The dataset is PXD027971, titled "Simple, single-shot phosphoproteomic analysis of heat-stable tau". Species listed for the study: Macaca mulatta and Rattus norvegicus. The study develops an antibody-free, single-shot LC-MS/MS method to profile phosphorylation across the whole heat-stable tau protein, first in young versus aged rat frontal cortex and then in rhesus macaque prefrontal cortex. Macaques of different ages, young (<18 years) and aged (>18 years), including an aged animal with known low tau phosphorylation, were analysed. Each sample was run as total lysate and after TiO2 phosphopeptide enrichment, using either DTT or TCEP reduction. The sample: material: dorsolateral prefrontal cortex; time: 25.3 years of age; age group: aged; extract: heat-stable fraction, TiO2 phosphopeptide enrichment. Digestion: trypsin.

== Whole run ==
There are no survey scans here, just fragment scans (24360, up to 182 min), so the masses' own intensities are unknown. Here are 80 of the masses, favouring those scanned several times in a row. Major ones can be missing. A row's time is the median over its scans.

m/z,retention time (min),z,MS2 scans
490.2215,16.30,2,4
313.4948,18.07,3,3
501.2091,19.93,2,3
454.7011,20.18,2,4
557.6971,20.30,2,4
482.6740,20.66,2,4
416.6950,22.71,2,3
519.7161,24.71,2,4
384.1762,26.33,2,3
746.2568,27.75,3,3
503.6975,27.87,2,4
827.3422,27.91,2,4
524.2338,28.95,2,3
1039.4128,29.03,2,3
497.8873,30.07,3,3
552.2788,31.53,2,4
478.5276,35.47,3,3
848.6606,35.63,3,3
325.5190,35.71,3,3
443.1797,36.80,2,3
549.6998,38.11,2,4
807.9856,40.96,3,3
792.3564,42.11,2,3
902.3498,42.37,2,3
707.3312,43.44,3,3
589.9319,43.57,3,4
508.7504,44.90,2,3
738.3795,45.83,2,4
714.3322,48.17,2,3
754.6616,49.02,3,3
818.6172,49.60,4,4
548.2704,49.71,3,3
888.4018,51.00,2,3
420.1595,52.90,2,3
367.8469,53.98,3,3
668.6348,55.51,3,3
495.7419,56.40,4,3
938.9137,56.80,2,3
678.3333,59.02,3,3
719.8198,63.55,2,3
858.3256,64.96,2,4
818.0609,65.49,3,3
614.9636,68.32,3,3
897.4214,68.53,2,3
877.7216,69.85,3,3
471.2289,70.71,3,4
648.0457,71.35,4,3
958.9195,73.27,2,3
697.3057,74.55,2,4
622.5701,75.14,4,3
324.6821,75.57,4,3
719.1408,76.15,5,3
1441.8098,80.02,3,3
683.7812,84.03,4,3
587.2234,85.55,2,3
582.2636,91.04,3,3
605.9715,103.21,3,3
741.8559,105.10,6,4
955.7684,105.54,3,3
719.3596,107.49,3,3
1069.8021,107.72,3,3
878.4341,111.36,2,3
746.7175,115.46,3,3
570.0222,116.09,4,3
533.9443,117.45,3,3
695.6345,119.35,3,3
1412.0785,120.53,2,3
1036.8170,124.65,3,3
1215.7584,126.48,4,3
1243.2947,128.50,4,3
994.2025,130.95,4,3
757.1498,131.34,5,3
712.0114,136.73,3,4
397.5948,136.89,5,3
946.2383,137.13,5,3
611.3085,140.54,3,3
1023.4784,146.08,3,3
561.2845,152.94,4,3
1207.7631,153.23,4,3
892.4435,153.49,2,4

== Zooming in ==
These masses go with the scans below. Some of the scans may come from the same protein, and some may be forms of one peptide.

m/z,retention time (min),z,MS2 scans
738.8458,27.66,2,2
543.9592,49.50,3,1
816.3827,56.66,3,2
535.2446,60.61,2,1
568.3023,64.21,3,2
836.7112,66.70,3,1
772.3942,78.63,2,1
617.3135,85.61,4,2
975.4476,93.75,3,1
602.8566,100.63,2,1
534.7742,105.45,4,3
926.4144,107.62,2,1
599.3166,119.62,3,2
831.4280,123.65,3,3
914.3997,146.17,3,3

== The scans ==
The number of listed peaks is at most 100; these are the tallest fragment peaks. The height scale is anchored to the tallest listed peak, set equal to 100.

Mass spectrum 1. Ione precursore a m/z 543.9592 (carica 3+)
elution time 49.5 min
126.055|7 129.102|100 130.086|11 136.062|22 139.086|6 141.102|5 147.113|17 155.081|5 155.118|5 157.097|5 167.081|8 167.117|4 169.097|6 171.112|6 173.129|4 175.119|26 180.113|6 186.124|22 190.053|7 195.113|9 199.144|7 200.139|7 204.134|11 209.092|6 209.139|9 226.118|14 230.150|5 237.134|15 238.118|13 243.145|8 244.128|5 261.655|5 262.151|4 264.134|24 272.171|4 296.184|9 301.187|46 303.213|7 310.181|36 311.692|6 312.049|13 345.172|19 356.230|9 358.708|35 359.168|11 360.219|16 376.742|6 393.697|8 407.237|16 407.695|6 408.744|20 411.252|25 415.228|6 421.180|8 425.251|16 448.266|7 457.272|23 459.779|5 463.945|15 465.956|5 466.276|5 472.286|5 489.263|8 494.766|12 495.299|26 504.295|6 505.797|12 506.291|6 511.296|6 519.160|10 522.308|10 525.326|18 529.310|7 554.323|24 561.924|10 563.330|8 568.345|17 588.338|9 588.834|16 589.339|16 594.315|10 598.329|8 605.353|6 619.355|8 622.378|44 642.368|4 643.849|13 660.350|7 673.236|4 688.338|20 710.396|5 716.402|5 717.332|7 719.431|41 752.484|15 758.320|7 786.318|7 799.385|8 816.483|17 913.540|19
Marked peaks:
171.112,b2
175.119,y1
200.139,a3
243.145,internal GGK
261.655,b6-H3PO4++
310.181,b7-H3PO4++
311.692,y5++
356.230,b4
358.708,b8-H3PO4++
359.168,b7++
360.219,y6++
407.237,b9-H3PO4++
407.695,b8++
408.744,y7++
425.251,b5-H3PO4
448.266,internal PPPR
457.272,y8++
505.797,y9++
511.296,precursor-H3PO4+++
522.308,b6-H3PO4
525.326,y4
554.323,y10++
588.834,y11-H3PO4++
589.339,y11-H3PO4++ M+1
605.353,y5-NH3
619.355,b7-H3PO4
622.378,y5
642.368,internal PPPPPR
716.402,b8-H3PO4
717.332,b7
719.431,y6
816.483,y7
913.540,y8
Sequence: LGGKS[+79.9663]PPPPPPPPRR
Match confidence: 99%
From: KIAA1217 (KIAA1217, F7HMN2)

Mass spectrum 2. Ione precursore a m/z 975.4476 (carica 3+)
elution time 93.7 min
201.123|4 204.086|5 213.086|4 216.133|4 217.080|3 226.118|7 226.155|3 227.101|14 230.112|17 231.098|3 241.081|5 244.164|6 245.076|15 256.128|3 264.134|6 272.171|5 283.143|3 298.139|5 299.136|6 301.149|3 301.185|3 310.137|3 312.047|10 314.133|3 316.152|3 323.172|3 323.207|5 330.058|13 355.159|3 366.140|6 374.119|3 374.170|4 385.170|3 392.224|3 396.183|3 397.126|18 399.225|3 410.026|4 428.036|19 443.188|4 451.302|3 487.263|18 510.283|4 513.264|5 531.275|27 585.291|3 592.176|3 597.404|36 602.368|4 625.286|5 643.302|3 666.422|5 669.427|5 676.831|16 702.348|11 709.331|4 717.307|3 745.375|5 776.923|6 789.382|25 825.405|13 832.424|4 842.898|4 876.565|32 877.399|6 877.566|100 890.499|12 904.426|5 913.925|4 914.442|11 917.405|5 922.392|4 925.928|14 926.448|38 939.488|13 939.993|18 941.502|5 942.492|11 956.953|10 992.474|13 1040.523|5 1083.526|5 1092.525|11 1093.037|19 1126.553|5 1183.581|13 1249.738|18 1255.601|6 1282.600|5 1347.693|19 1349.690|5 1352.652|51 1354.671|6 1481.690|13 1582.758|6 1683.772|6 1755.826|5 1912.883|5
Marked peaks:
213.086,b2-NH3
230.112,b2
256.128,internal GTP
299.136,b3-H2O
301.149,internal ASAA
314.133,internal PES
323.172,y6++
374.170,b4
443.188,b5-H2O
487.263,y4
643.302,b7-H2O
676.831,y13++
702.348,y7
789.382,y8
904.426,y18-H2O++
914.442,b10-H3PO4
926.448,y9
956.953,y19++
992.474,y20++
1083.526,y22-H3PO4++
1126.553,y11
1183.581,y24-H3PO4++
1255.601,y12
1352.652,y13
1481.690,y14
1582.758,y15
1683.772,y16
1912.883,y19
Sequence: TQSGSSLS[+79.9663]LASAATTEPESIHSGGTPSQR
Match confidence: 45%
Alternative assignments: TQSGSS[+79.9663]LSLASAATTEPESIHSGGTPSQR 40%; TQSGS[+79.9663]SLSLASAATTEPESIHSGGTPSQR 10%
Too few site-determining ions to place the modification firmly.
From: Calmodulin regulated spectrin associated protein 1 (CAMSAP1, A0A5F8AU62)

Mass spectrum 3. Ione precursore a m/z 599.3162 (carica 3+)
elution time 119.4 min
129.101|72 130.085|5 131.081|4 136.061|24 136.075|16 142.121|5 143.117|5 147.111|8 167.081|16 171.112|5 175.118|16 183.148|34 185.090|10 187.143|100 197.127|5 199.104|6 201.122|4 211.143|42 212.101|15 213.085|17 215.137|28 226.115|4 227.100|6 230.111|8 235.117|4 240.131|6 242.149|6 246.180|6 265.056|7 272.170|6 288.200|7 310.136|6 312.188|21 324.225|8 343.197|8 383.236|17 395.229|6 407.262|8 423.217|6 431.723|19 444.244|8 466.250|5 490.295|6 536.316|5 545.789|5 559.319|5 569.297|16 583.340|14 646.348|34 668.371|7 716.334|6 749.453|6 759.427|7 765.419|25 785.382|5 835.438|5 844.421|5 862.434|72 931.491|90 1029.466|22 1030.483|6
Marked peaks:
129.101,y1-H2O
130.085,y1-NH3
147.111,y1
187.143,a2
197.127,b2-H2O
215.137,b2
246.180,y2
312.188,internal TPL
324.225,internal PLL
343.197,b3
383.236,y3
444.244,b4
466.250,y9-H3PO4++
569.297,y5
668.371,y6
749.453,b7-H2O
765.419,y7
931.491,y9-H3PO4
1029.466,y9
Sequence: TLQTPLLPS[+79.9663]PVADHVK
Match confidence: 99%
From: Erythrocyte membrane protein band 4.1 like 4B (EPB41L4B, A0A5F8A6M0)

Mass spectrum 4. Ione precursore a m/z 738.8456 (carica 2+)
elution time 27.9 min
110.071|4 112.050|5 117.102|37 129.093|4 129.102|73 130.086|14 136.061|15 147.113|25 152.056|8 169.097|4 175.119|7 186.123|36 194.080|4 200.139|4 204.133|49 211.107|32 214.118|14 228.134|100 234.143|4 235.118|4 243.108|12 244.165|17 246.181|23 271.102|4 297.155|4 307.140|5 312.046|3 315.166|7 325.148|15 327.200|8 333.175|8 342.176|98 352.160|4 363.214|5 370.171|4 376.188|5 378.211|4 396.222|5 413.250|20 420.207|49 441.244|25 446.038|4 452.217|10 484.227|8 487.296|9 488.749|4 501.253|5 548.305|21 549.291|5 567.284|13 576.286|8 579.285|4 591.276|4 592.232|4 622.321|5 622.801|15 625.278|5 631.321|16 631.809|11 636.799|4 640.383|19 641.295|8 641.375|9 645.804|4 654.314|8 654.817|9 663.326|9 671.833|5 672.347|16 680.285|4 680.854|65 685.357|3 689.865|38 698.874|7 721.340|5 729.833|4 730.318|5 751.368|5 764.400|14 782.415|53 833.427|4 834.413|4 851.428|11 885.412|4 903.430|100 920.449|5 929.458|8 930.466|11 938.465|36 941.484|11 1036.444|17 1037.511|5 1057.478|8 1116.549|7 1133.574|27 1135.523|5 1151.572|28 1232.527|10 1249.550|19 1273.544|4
Marked peaks:
110.071,Imm-H
129.102,y1-H2O
130.086,y1-NH3
147.113,y1
186.123,y2-H2O
200.139,a2
204.133,y2
211.107,b2-NH3
214.118,internal NV
228.134,b2
235.118,internal PH
243.108,internal QN
315.166,y3-H2O
325.148,b3-NH3
333.175,y3
342.176,b3
363.214,internal PHK
413.250,a4
420.207,y4
441.244,b4
548.305,y5
576.286,y11-H3PO4++
579.285,internal PHKSE
625.278,y11++
685.357,y6
689.865,precursor-H3PO4++
729.833,precursor-H2O++
730.318,precursor-NH3++
764.400,y7-H2O
782.415,y7
851.428,y8-H3PO4
938.465,y9-H3PO4
1036.444,y9
1057.478,b9
1135.523,y10
1151.572,y11-H3PO4
1232.527,y11-NH3
1249.550,y11
1273.544,b11
Sequence: VQNVSS[+79.9663]PHKSEGK
Match confidence: 95%
From: Erythrocyte membrane protein band 4.1 like 4B (EPB41L4B, A0A5F8A6M0)

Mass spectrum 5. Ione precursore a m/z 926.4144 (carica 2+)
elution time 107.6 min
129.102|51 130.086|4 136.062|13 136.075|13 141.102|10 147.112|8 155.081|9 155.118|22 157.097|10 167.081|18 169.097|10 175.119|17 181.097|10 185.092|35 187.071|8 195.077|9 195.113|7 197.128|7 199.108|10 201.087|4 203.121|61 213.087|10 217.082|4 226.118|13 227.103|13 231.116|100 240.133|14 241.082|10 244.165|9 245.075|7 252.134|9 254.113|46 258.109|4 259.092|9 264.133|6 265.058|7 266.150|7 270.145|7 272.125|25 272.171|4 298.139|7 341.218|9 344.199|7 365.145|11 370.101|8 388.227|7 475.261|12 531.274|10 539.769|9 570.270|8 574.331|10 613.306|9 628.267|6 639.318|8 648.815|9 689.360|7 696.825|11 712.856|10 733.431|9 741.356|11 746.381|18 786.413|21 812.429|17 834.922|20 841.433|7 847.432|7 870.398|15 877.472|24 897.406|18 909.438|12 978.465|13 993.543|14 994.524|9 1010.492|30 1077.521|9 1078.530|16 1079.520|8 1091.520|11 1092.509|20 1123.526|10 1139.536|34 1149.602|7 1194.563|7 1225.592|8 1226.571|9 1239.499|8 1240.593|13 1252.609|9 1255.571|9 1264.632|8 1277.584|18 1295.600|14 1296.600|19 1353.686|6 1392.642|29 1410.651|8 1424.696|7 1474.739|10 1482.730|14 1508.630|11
Marked peaks:
136.075,Imm-Y
185.092,y2-H3PO4
203.121,a2
231.116,b2
252.134,internal PTA-H2O
265.058,y2-H2O
270.145,internal PTA
272.125,y3-H3PO4
344.199,b3
370.101,y3
741.356,internal PHTEYI
1239.499,y10
1240.593,b11
1353.686,b12
1410.651,y13-H3PO4
1482.730,b13
1508.630,y13
Sequence: VMIPTAPHTEYIESS[+79.9663]P
Match confidence: 95%
From: Microtubule associated protein 6 (MAP6, A0A5F8AFI8)

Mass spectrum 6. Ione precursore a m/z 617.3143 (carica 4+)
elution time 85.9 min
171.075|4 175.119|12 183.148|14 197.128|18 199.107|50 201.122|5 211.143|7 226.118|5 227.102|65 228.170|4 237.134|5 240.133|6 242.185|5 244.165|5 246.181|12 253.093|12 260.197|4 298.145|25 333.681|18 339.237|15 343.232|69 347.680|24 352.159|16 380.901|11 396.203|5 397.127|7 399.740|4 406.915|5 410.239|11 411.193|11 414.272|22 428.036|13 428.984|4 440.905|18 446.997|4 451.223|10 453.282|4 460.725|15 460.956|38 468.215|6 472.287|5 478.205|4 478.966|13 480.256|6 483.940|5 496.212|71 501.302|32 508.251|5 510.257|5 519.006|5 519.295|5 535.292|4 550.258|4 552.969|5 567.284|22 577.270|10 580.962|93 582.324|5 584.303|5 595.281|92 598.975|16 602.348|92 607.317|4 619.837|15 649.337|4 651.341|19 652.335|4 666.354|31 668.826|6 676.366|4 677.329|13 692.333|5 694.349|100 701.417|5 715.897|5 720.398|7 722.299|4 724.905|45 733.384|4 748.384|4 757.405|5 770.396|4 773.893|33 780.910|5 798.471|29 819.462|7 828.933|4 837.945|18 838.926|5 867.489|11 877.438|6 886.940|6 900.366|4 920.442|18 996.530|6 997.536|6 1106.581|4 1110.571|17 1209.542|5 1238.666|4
Marked peaks:
171.075,b3-H2O++
183.148,internal PL-CO
197.128,internal VP
201.122,internal VT
211.143,internal PL
226.118,b2-H2O
227.102,b2-NH3
228.170,y2-H2O
237.134,internal HV
242.185,internal LK
246.181,y2
253.093,internal DH
298.145,b5++
339.237,internal PLK
343.232,y3
347.680,b6++
352.159,internal DHV
396.203,b7++
399.740,y8++
414.272,y4
453.282,internal PLKN
460.725,b8++
468.215,a4
478.205,b4-H2O
480.256,internal KDHV
496.212,b4
501.302,y5
567.284,a5
577.270,b5-H2O
582.324,internal PLKNE
595.281,b5
602.348,y6
619.837,y12-H3PO4++
666.354,a6
668.826,y12++
677.329,b6-NH3
694.349,b6
701.417,y7
724.905,y14-H3PO4++
773.893,y14++
798.471,y8
837.945,y16-H3PO4++
867.489,y9-H3PO4
886.940,y16++
920.442,b8
996.530,y10-H3PO4
997.536,y10-H3PO4 M+1
1110.571,y11-H3PO4
1238.666,y12-H3PO4
Sequence: DKDHVVPEPLKNES[+79.9663]PVTSAPVK
Match confidence: 99%
From: Microtubule associated protein 6 (MAP6, A0A5F8AFI8)

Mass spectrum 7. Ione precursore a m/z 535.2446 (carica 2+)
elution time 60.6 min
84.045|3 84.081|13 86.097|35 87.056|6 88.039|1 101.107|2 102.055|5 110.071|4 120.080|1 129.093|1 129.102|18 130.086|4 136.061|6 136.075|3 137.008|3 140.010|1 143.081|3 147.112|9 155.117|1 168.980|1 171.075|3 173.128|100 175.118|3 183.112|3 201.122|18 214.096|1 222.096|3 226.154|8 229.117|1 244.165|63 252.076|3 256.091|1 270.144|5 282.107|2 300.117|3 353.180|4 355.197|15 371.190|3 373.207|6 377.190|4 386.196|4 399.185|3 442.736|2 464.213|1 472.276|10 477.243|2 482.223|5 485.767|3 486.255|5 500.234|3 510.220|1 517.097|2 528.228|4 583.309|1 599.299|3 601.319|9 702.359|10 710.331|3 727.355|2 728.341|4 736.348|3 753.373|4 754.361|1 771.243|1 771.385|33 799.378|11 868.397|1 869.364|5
Marked peaks:
84.045,Imm-E-H2O
84.081,Imm-K-NH3
86.097,Imm-L/I
101.107,Imm-K
102.055,Imm-E
129.102,y1-H2O
130.086,y1-NH3
147.112,y1
173.128,a2
183.112,b2-H2O
201.122,b2
226.154,y2-H2O
229.117,internal EV
244.165,y2
270.144,b3-H3PO4
355.197,y3-H2O
371.190,b4-H3PO4
373.207,y3
386.196,y7-H3PO4++
442.736,y8-H3PO4++
472.276,y4
486.255,precursor-H3PO4++
500.234,b5-H3PO4
583.309,y5-H2O
599.299,b6-H3PO4
601.319,y5
702.359,y6
728.341,b7-H3PO4
771.385,y7-H3PO4
869.364,y7
Sequence: SLS[+79.9663]TEVEPK
Match confidence: 99%
From: SMP-LTD domain-containing protein (EGK_08878, G7NJ94)

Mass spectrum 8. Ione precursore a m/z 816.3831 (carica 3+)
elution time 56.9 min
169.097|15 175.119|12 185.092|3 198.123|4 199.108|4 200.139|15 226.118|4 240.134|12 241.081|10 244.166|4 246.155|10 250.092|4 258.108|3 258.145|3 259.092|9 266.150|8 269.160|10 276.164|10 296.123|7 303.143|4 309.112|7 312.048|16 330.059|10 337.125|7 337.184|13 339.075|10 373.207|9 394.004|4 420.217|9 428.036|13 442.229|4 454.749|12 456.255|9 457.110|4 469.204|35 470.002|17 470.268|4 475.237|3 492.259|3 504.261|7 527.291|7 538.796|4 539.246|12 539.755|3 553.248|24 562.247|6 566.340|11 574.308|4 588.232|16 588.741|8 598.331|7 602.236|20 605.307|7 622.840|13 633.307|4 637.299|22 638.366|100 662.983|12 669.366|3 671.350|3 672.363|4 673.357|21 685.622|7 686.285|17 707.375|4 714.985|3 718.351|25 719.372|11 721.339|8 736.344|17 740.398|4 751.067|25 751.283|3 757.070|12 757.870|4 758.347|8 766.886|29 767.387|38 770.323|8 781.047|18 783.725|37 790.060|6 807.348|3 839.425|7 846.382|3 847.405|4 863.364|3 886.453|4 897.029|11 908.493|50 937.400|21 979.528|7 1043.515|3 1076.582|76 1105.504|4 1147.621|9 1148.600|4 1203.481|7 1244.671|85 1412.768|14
Marked peaks:
169.097,internal PA
175.119,y1
199.108,internal PT
226.118,internal AGP
240.134,internal APA
266.150,internal PAP
276.164,y2
303.143,b2-NH3
337.184,b5-H3PO4++
454.749,y10++
469.204,b7-H3PO4++
470.268,y4
527.291,y5
538.796,y12++
553.248,b9-H3PO4++
574.308,y13++
598.331,y6
602.236,b9++
622.840,y14++
637.299,b11-H3PO4++
669.366,y7
673.357,b5-H3PO4
686.285,b11++
721.339,b13-H3PO4++
740.398,y8
770.323,b13++
783.725,precursor-H3PO4+++
908.493,y10
937.400,b7-H3PO4
979.528,y11
1076.582,y12
1105.504,b9-H3PO4
1147.621,y13
1203.481,b9
1244.671,y14
1412.768,y16
Sequence: YRQRS[+79.9663]PS[+79.9663]PAPAPAPAAAAGPPTR
Match confidence: 99%
From: SR-related CTD associated factor 1 (SCAF1, A0A5F7ZZI8)

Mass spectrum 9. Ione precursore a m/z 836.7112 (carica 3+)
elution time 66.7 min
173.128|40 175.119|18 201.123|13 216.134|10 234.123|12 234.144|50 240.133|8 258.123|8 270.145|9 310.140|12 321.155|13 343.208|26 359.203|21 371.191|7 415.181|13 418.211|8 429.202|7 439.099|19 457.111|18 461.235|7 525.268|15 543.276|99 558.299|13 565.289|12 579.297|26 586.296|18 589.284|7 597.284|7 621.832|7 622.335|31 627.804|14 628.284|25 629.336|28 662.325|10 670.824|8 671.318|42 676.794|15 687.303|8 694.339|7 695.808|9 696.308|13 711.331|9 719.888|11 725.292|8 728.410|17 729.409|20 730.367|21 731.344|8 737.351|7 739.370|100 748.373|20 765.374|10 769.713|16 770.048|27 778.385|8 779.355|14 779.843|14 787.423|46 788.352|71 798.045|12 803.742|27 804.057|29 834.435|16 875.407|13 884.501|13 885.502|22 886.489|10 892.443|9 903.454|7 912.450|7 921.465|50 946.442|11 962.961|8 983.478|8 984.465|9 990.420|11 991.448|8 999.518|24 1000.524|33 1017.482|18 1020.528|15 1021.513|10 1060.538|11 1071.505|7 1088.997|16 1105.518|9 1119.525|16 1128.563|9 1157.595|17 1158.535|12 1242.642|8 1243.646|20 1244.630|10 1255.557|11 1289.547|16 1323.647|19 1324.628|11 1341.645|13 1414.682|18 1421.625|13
Marked peaks:
173.128,a2
201.123,b2
216.134,y2-H2O
234.144,y2
270.145,b3-H3PO4
310.140,internal PPD
371.191,b4-H3PO4
429.202,y4-NH3
461.235,y8++
525.268,y5-H2O
543.276,y5
662.325,y12++
695.808,b13-H3PO4++
696.308,b13-H3PO4++ M+1
804.057,precursor-H3PO4+++
834.435,y7
903.454,y8-H2O
912.450,y16++
921.465,y8
962.961,y17++
1020.528,y9
1088.997,b20-H3PO4++
1105.518,y20-H3PO4++
1289.547,b12-H3PO4
1323.647,y12
Sequence: SLS[+79.9663]TDTSRQESDTVSYKPPDSK
Match confidence: 80%
Alternative assignments: SLST[+79.9663]DTSRQESDTVSYKPPDSK 15%
Too few site-determining ions to place the modification firmly.
From: SMP-LTD domain-containing protein (EGK_08878, G7NJ94)
Further peaks fit a co-eluting peptide: AWGNNQDGVVASQPAR (2+), giving y1 175.119, b2 258.123, y3 343.208, y5 558.299, y6 629.336, y10 999.518

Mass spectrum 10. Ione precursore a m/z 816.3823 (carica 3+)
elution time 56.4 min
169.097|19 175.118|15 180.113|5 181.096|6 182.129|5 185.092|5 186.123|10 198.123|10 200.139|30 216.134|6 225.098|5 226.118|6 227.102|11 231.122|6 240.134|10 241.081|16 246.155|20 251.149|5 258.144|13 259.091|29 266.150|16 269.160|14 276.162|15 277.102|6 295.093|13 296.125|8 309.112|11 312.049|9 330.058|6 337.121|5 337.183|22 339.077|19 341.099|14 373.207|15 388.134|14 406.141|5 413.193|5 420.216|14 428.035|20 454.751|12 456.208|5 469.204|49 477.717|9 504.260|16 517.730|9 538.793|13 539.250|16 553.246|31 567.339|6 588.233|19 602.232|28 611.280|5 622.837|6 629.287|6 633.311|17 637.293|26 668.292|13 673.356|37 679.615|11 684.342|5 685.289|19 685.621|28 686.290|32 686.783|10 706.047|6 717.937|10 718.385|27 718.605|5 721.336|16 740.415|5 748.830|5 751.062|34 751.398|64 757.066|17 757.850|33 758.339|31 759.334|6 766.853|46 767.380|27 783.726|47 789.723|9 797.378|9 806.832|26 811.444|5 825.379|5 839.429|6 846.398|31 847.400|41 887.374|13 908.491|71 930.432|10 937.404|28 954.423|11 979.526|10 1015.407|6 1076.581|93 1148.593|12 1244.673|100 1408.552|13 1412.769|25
Same precursor as scan 8. The peaks in common include scan 8's y10, y10++, y11, y12, y12++, y14, y14++ and y16.
Marked peaks:
175.118,y1
226.118,internal AGP
240.134,internal APA
266.150,internal PAP
276.162,y2
337.183,b5-H3PO4++
454.751,y10++
469.204,b7-H3PO4++
517.730,b8-H3PO4++
538.793,y12++
553.246,b9-H3PO4++
602.232,b9++
622.837,y14++
637.293,b11-H3PO4++
673.356,b5-H3PO4
686.290,b11++
721.336,b13-H3PO4++
740.415,y8
783.726,precursor-H3PO4+++
811.444,y9
908.491,y10
937.404,b7-H3PO4
979.526,y11
1076.581,y12
1244.673,y14
1412.769,y16
Sequence: YRQRS[+79.9663]PS[+79.9663]PAPAPAPAAAAGPPTR
Match confidence: 99%
From: SR-related CTD associated factor 1 (SCAF1, A0A5F7ZZI8)

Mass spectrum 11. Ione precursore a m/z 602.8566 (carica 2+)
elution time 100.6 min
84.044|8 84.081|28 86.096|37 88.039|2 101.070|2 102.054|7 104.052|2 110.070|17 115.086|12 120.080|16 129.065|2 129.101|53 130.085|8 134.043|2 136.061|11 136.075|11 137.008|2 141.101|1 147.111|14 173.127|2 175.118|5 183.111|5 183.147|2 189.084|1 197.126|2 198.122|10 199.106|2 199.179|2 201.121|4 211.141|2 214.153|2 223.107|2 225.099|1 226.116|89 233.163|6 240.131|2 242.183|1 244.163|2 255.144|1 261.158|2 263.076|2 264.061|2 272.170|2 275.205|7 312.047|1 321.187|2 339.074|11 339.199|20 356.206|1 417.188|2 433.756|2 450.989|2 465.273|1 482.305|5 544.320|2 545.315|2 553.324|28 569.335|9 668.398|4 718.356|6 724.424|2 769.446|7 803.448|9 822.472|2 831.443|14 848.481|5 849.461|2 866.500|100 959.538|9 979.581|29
Marked peaks:
84.044,Imm-Q-NH3
86.096,Imm-L/I
101.070,Imm-Q
173.127,internal TV-CO
175.118,y1
183.111,internal TV-H2O
183.147,internal LP-CO
198.122,a2
199.106,internal PT
201.121,internal TV
211.141,internal LP
226.116,b2
255.144,y2-NH3
272.170,y2
321.187,b3-H2O
339.199,b3
433.756,y8++
465.273,y4-NH3
482.305,y4
545.315,y10-H2O++
569.335,y5
668.398,y6
769.446,y7
848.481,y8-H2O
866.500,y8
979.581,y9
Sequence: PQLPTVSPLPR
Match confidence: 99%
From: Microtubule associated protein 6 (MAP6, A0A5F8AFI8)

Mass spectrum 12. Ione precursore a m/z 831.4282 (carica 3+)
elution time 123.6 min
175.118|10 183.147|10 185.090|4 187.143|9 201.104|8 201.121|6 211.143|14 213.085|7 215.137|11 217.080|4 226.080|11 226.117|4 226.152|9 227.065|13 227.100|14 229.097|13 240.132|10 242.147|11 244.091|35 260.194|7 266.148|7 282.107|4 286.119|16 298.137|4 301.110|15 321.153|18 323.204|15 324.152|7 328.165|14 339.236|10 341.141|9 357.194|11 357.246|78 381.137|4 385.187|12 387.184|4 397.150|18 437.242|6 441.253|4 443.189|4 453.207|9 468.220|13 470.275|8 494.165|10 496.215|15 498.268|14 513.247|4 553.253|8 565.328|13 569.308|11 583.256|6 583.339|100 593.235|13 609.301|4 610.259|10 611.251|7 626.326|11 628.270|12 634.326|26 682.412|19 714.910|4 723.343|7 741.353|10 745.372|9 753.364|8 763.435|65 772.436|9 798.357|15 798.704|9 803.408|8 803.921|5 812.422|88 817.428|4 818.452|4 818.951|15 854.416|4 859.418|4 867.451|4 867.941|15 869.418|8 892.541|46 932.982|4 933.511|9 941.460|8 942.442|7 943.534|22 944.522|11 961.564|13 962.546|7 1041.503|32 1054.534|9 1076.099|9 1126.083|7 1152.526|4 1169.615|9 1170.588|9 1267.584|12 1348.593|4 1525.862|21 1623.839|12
Marked peaks:
183.147,internal PI-CO
201.104,internal PM-CO
211.143,internal PI
226.080,b2-H2O
226.117,internal QP
226.152,internal PK
227.065,b2-NH3
227.100,internal PE
229.097,internal PM
242.147,internal LQ
244.091,b2
260.194,y2
286.119,internal GPM
301.110,b3
323.204,internal PPK
324.152,internal PEP
328.165,internal PMV
339.236,y3-H2O
357.246,y3
381.137,b4-NH3
385.187,internal GPMV
565.328,y5-H2O
569.308,internal PMVLQ
583.339,y5
610.259,b6-H2O
628.270,b6
682.412,y6
714.910,y13-H3PO4++
723.343,b7-H2O
741.353,b7
763.435,y14-H3PO4++
803.408,y14-H2O++
812.422,y14++
867.451,y15-H2O++
867.941,y15-NH3++
869.418,b8
892.541,y8
961.564,y9-H3PO4
1076.099,y20-H3PO4++
1525.862,y14-H3PO4
1623.839,y14
Sequence: DQGPMVLQPPKNQS[+79.9663]PIVPEPLK
Match confidence: 99%
From: Microtubule associated protein 6 (MAP6, A0A5F8AFI8)

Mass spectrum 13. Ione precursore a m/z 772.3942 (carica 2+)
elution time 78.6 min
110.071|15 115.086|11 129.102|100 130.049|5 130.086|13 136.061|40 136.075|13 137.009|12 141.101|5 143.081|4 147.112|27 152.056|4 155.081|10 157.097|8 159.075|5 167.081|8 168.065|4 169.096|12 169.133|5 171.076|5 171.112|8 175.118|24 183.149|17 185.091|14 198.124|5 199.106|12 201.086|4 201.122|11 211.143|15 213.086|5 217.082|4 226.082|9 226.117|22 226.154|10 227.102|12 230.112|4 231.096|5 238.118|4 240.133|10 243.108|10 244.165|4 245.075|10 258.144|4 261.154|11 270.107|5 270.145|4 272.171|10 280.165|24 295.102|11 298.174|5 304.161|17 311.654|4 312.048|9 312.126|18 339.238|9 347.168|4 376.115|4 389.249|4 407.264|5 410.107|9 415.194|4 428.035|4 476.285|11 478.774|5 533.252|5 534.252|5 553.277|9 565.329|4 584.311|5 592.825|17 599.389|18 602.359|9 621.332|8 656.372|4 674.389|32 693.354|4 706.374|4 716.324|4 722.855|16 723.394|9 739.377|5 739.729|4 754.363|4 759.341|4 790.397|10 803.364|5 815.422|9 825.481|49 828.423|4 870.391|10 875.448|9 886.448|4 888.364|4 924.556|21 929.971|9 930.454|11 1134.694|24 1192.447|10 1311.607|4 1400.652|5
Marked peaks:
129.102,y1-H2O
130.086,y1-NH3
147.112,y1
226.082,b2-NH3
243.108,b2
261.154,y2
312.126,b3-H3PO4
339.238,internal PLK
389.249,y3
407.264,internal PIVP
410.107,b3
599.389,y5
602.359,y11-H3PO4++
621.332,b6-H3PO4
706.374,y12-H2O++
825.481,y7
924.556,y8
1134.694,y10
Sequence: NQS[+79.9663]PIVPEPLKNK
Match confidence: 90%
From: Microtubule associated protein 6 (MAP6, A0A5F8AFI8)

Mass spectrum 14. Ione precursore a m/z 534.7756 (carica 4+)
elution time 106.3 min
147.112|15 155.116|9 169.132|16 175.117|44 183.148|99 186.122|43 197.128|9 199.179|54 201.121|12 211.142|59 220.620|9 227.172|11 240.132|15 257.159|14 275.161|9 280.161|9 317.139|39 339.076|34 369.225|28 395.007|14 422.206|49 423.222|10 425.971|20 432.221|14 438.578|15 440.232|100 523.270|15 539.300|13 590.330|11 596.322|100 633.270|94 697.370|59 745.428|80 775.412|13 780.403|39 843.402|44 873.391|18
Marked peaks:
175.117,y1
186.122,b2
220.620,y4++
240.132,b3-NH3
257.159,b3
432.221,y9-H3PO4++
440.232,y4
523.270,b10-NH3++
539.300,y5
590.330,b6
596.322,y6
697.370,y7
Sequence: GKAPVHFVEPLS[+79.9663]PTGVAGHR
Match confidence: 90%
From: Calmodulin regulated spectrin associated protein 1 (CAMSAP1, A0A5F8AU62)

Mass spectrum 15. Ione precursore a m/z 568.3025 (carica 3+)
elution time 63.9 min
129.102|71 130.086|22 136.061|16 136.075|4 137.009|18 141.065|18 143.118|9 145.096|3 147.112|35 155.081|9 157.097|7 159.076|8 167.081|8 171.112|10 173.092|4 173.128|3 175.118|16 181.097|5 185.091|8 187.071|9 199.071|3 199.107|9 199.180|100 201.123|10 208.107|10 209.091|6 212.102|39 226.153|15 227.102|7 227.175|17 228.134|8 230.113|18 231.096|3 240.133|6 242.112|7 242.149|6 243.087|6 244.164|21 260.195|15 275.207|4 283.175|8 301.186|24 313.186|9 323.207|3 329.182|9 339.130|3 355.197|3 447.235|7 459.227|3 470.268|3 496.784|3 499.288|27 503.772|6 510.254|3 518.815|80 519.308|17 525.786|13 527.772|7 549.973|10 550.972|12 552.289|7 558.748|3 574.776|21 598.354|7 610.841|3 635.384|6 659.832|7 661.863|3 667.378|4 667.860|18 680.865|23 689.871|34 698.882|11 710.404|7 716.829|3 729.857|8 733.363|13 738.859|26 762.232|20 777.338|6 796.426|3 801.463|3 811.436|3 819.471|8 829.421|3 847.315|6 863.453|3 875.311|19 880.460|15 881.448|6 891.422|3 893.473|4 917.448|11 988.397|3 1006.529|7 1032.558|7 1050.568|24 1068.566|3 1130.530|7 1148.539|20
Marked peaks:
129.102,y1-H2O
130.086,y1-NH3
147.112,y1
199.180,a2
212.102,internal GTA-H2O
226.153,y2-H2O
227.175,b2
230.113,internal GTA
244.164,y2
283.175,y3-H2O
301.186,y3
329.182,internal GTAV
499.288,y5
519.308,b10++
525.786,y10-H3PO4++
574.776,y10++
610.841,y12-H3PO4++
659.832,y12++
689.871,y14-H3PO4++
729.857,y14-H2O++
738.859,y14++
1050.568,y10-H3PO4
1130.530,y10-H2O
1148.539,y10
Sequence: LIGTAVPQRTS[+79.9663]PTGPK
Match confidence: 95%
From: Microtubule-associated protein RP/EB family member 3 (Mapre3, Q5XIT1, Rattus norvegicus)

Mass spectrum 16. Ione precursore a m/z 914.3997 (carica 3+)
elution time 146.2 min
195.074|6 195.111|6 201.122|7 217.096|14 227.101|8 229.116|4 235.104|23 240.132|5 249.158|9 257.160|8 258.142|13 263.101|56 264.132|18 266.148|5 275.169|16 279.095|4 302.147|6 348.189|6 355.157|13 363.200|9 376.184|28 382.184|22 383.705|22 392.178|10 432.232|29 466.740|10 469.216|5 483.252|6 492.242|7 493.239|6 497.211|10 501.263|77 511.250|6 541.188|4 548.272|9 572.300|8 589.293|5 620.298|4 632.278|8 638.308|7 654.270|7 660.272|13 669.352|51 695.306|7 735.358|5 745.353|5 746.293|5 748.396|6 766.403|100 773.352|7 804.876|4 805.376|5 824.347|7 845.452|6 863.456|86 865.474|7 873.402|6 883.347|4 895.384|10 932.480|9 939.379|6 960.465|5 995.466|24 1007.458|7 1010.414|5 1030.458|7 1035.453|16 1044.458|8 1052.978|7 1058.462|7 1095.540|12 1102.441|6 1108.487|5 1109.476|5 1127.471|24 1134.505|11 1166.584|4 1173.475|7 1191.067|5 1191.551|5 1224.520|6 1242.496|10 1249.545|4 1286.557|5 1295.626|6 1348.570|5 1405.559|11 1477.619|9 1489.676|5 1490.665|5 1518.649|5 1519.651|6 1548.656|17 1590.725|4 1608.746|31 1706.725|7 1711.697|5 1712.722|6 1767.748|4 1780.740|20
Marked peaks:
195.111,internal PP
201.122,internal DI-CO
227.101,internal PE
229.116,internal DI
235.104,a2
257.160,y2-H2O
258.142,y2-NH3
263.101,b2
266.148,internal PPA
275.169,y2
279.095,internal YD
348.189,a3
355.157,internal PEQ
363.200,internal PPPA
376.184,b3
382.184,internal PFH
383.705,y7++
392.178,internal DIY
432.232,y8++
466.740,y9-H3PO4++
483.252,y4-H2O
492.242,internal PPAPE
497.211,internal DPFH
501.263,y4
548.272,y10-H3PO4++
572.300,y5
589.293,internal PPPAPE
620.298,internal PPAPEQ
654.270,b5
669.352,y6
695.306,internal PFHPTD
746.293,y13-NH3++
748.396,y7-H2O
766.403,y7
804.876,y15-H3PO4++
805.376,y15-H3PO4++ M+1
845.452,y8-H2O
863.456,y8
873.402,y16-H3PO4++
932.480,y9-H3PO4
995.466,y18-H3PO4++
1007.458,a8
1030.458,y9
1035.453,b8
1044.458,y18++
1052.978,y19-H3PO4++
1095.540,y10-H3PO4
1134.505,y20-H3PO4++
1166.584,y11-H3PO4
1295.626,y12-H3PO4
1348.570,b11
1477.619,b12
1548.656,b13
1608.746,y15-H3PO4
1706.725,y15
1711.697,b14
1780.740,b15-H3PO4
Sequence: FDIYDPFHPTDEAYS[+79.9663]PPPAPEQK
Match confidence: 99%
From: SR-related CTD associated factor 1 (SCAF1, A0A5F7ZZI8)

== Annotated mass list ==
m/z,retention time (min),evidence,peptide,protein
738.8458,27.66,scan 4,VQNVSS[+79.9663]PHKSEGK,EPB41L4B
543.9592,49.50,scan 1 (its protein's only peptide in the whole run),LGGKS[+79.9663]PPPPPPPPRR,KIAA1217 (F7HMN2) (rests on one peptide)
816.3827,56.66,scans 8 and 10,YRQRS[+79.9663]PS[+79.9663]PAPAPAPAAAAGPPTR,SCAF1
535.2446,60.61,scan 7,SLS[+79.9663]TEVEPK,SMP-LTD domain-containing protein (G7NJ94)
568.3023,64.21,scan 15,LIGTAVPQRTS[+79.9663]PTGPK,Mapre3
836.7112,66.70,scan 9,SLS[+79.9663]TDTSRQESDTVSYKPPDSK (site uncertain),SMP-LTD domain-containing protein (G7NJ94)
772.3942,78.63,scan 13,NQS[+79.9663]PIVPEPLKNK,MAP6
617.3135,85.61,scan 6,DKDHVVPEPLKNES[+79.9663]PVTSAPVK,MAP6
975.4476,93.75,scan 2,TQSGSSLS[+79.9663]LASAATTEPESIHSGGTPSQR (site uncertain),CAMSAP1
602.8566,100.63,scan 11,PQLPTVSPLPR,MAP6
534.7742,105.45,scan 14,GKAPVHFVEPLS[+79.9663]PTGVAGHR,CAMSAP1
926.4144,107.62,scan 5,VMIPTAPHTEYIESS[+79.9663]P,MAP6
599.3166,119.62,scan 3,TLQTPLLPS[+79.9663]PVADHVK,EPB41L4B
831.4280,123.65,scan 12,DQGPMVLQPPKNQS[+79.9663]PIVPEPLK,MAP6
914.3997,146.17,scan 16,FDIYDPFHPTDEAYS[+79.9663]PPPAPEQK,SCAF1

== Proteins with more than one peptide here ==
- Scans 2 and 14: 2 peptides of Calmodulin regulated spectrin associated protein 1 (CAMSAP1, A0A5F8AU62). These scans cover residues 1080-1099 and 1407-1435 of its 1613 residues.
- Scans 3 and 4: 2 peptides of Erythrocyte membrane protein band 4.1 like 4B (EPB41L4B, A0A5F8A6M0). These scans cover residues 599-614 and 726-738 of its 909 residues.
- Scans 5, 6, 11, 12 and 13: 5 peptides of Microtubule associated protein 6 (MAP6, A0A5F8AFI8). These scans cover residues 507-528, 705-728 and 766-792 of its 792 residues.
- Scans 7 and 9: 2 peptides of SMP-LTD domain-containing protein (EGK_08878, G7NJ94). These scans cover residues 194-202 and 220-241 of its 1135 residues.
- Scans 8, 10 and 16: 2 peptides of SR-related CTD associated factor 1 (SCAF1, A0A5F7ZZI8). These scans cover residues 135-157 and 405-427 of its 1399 residues.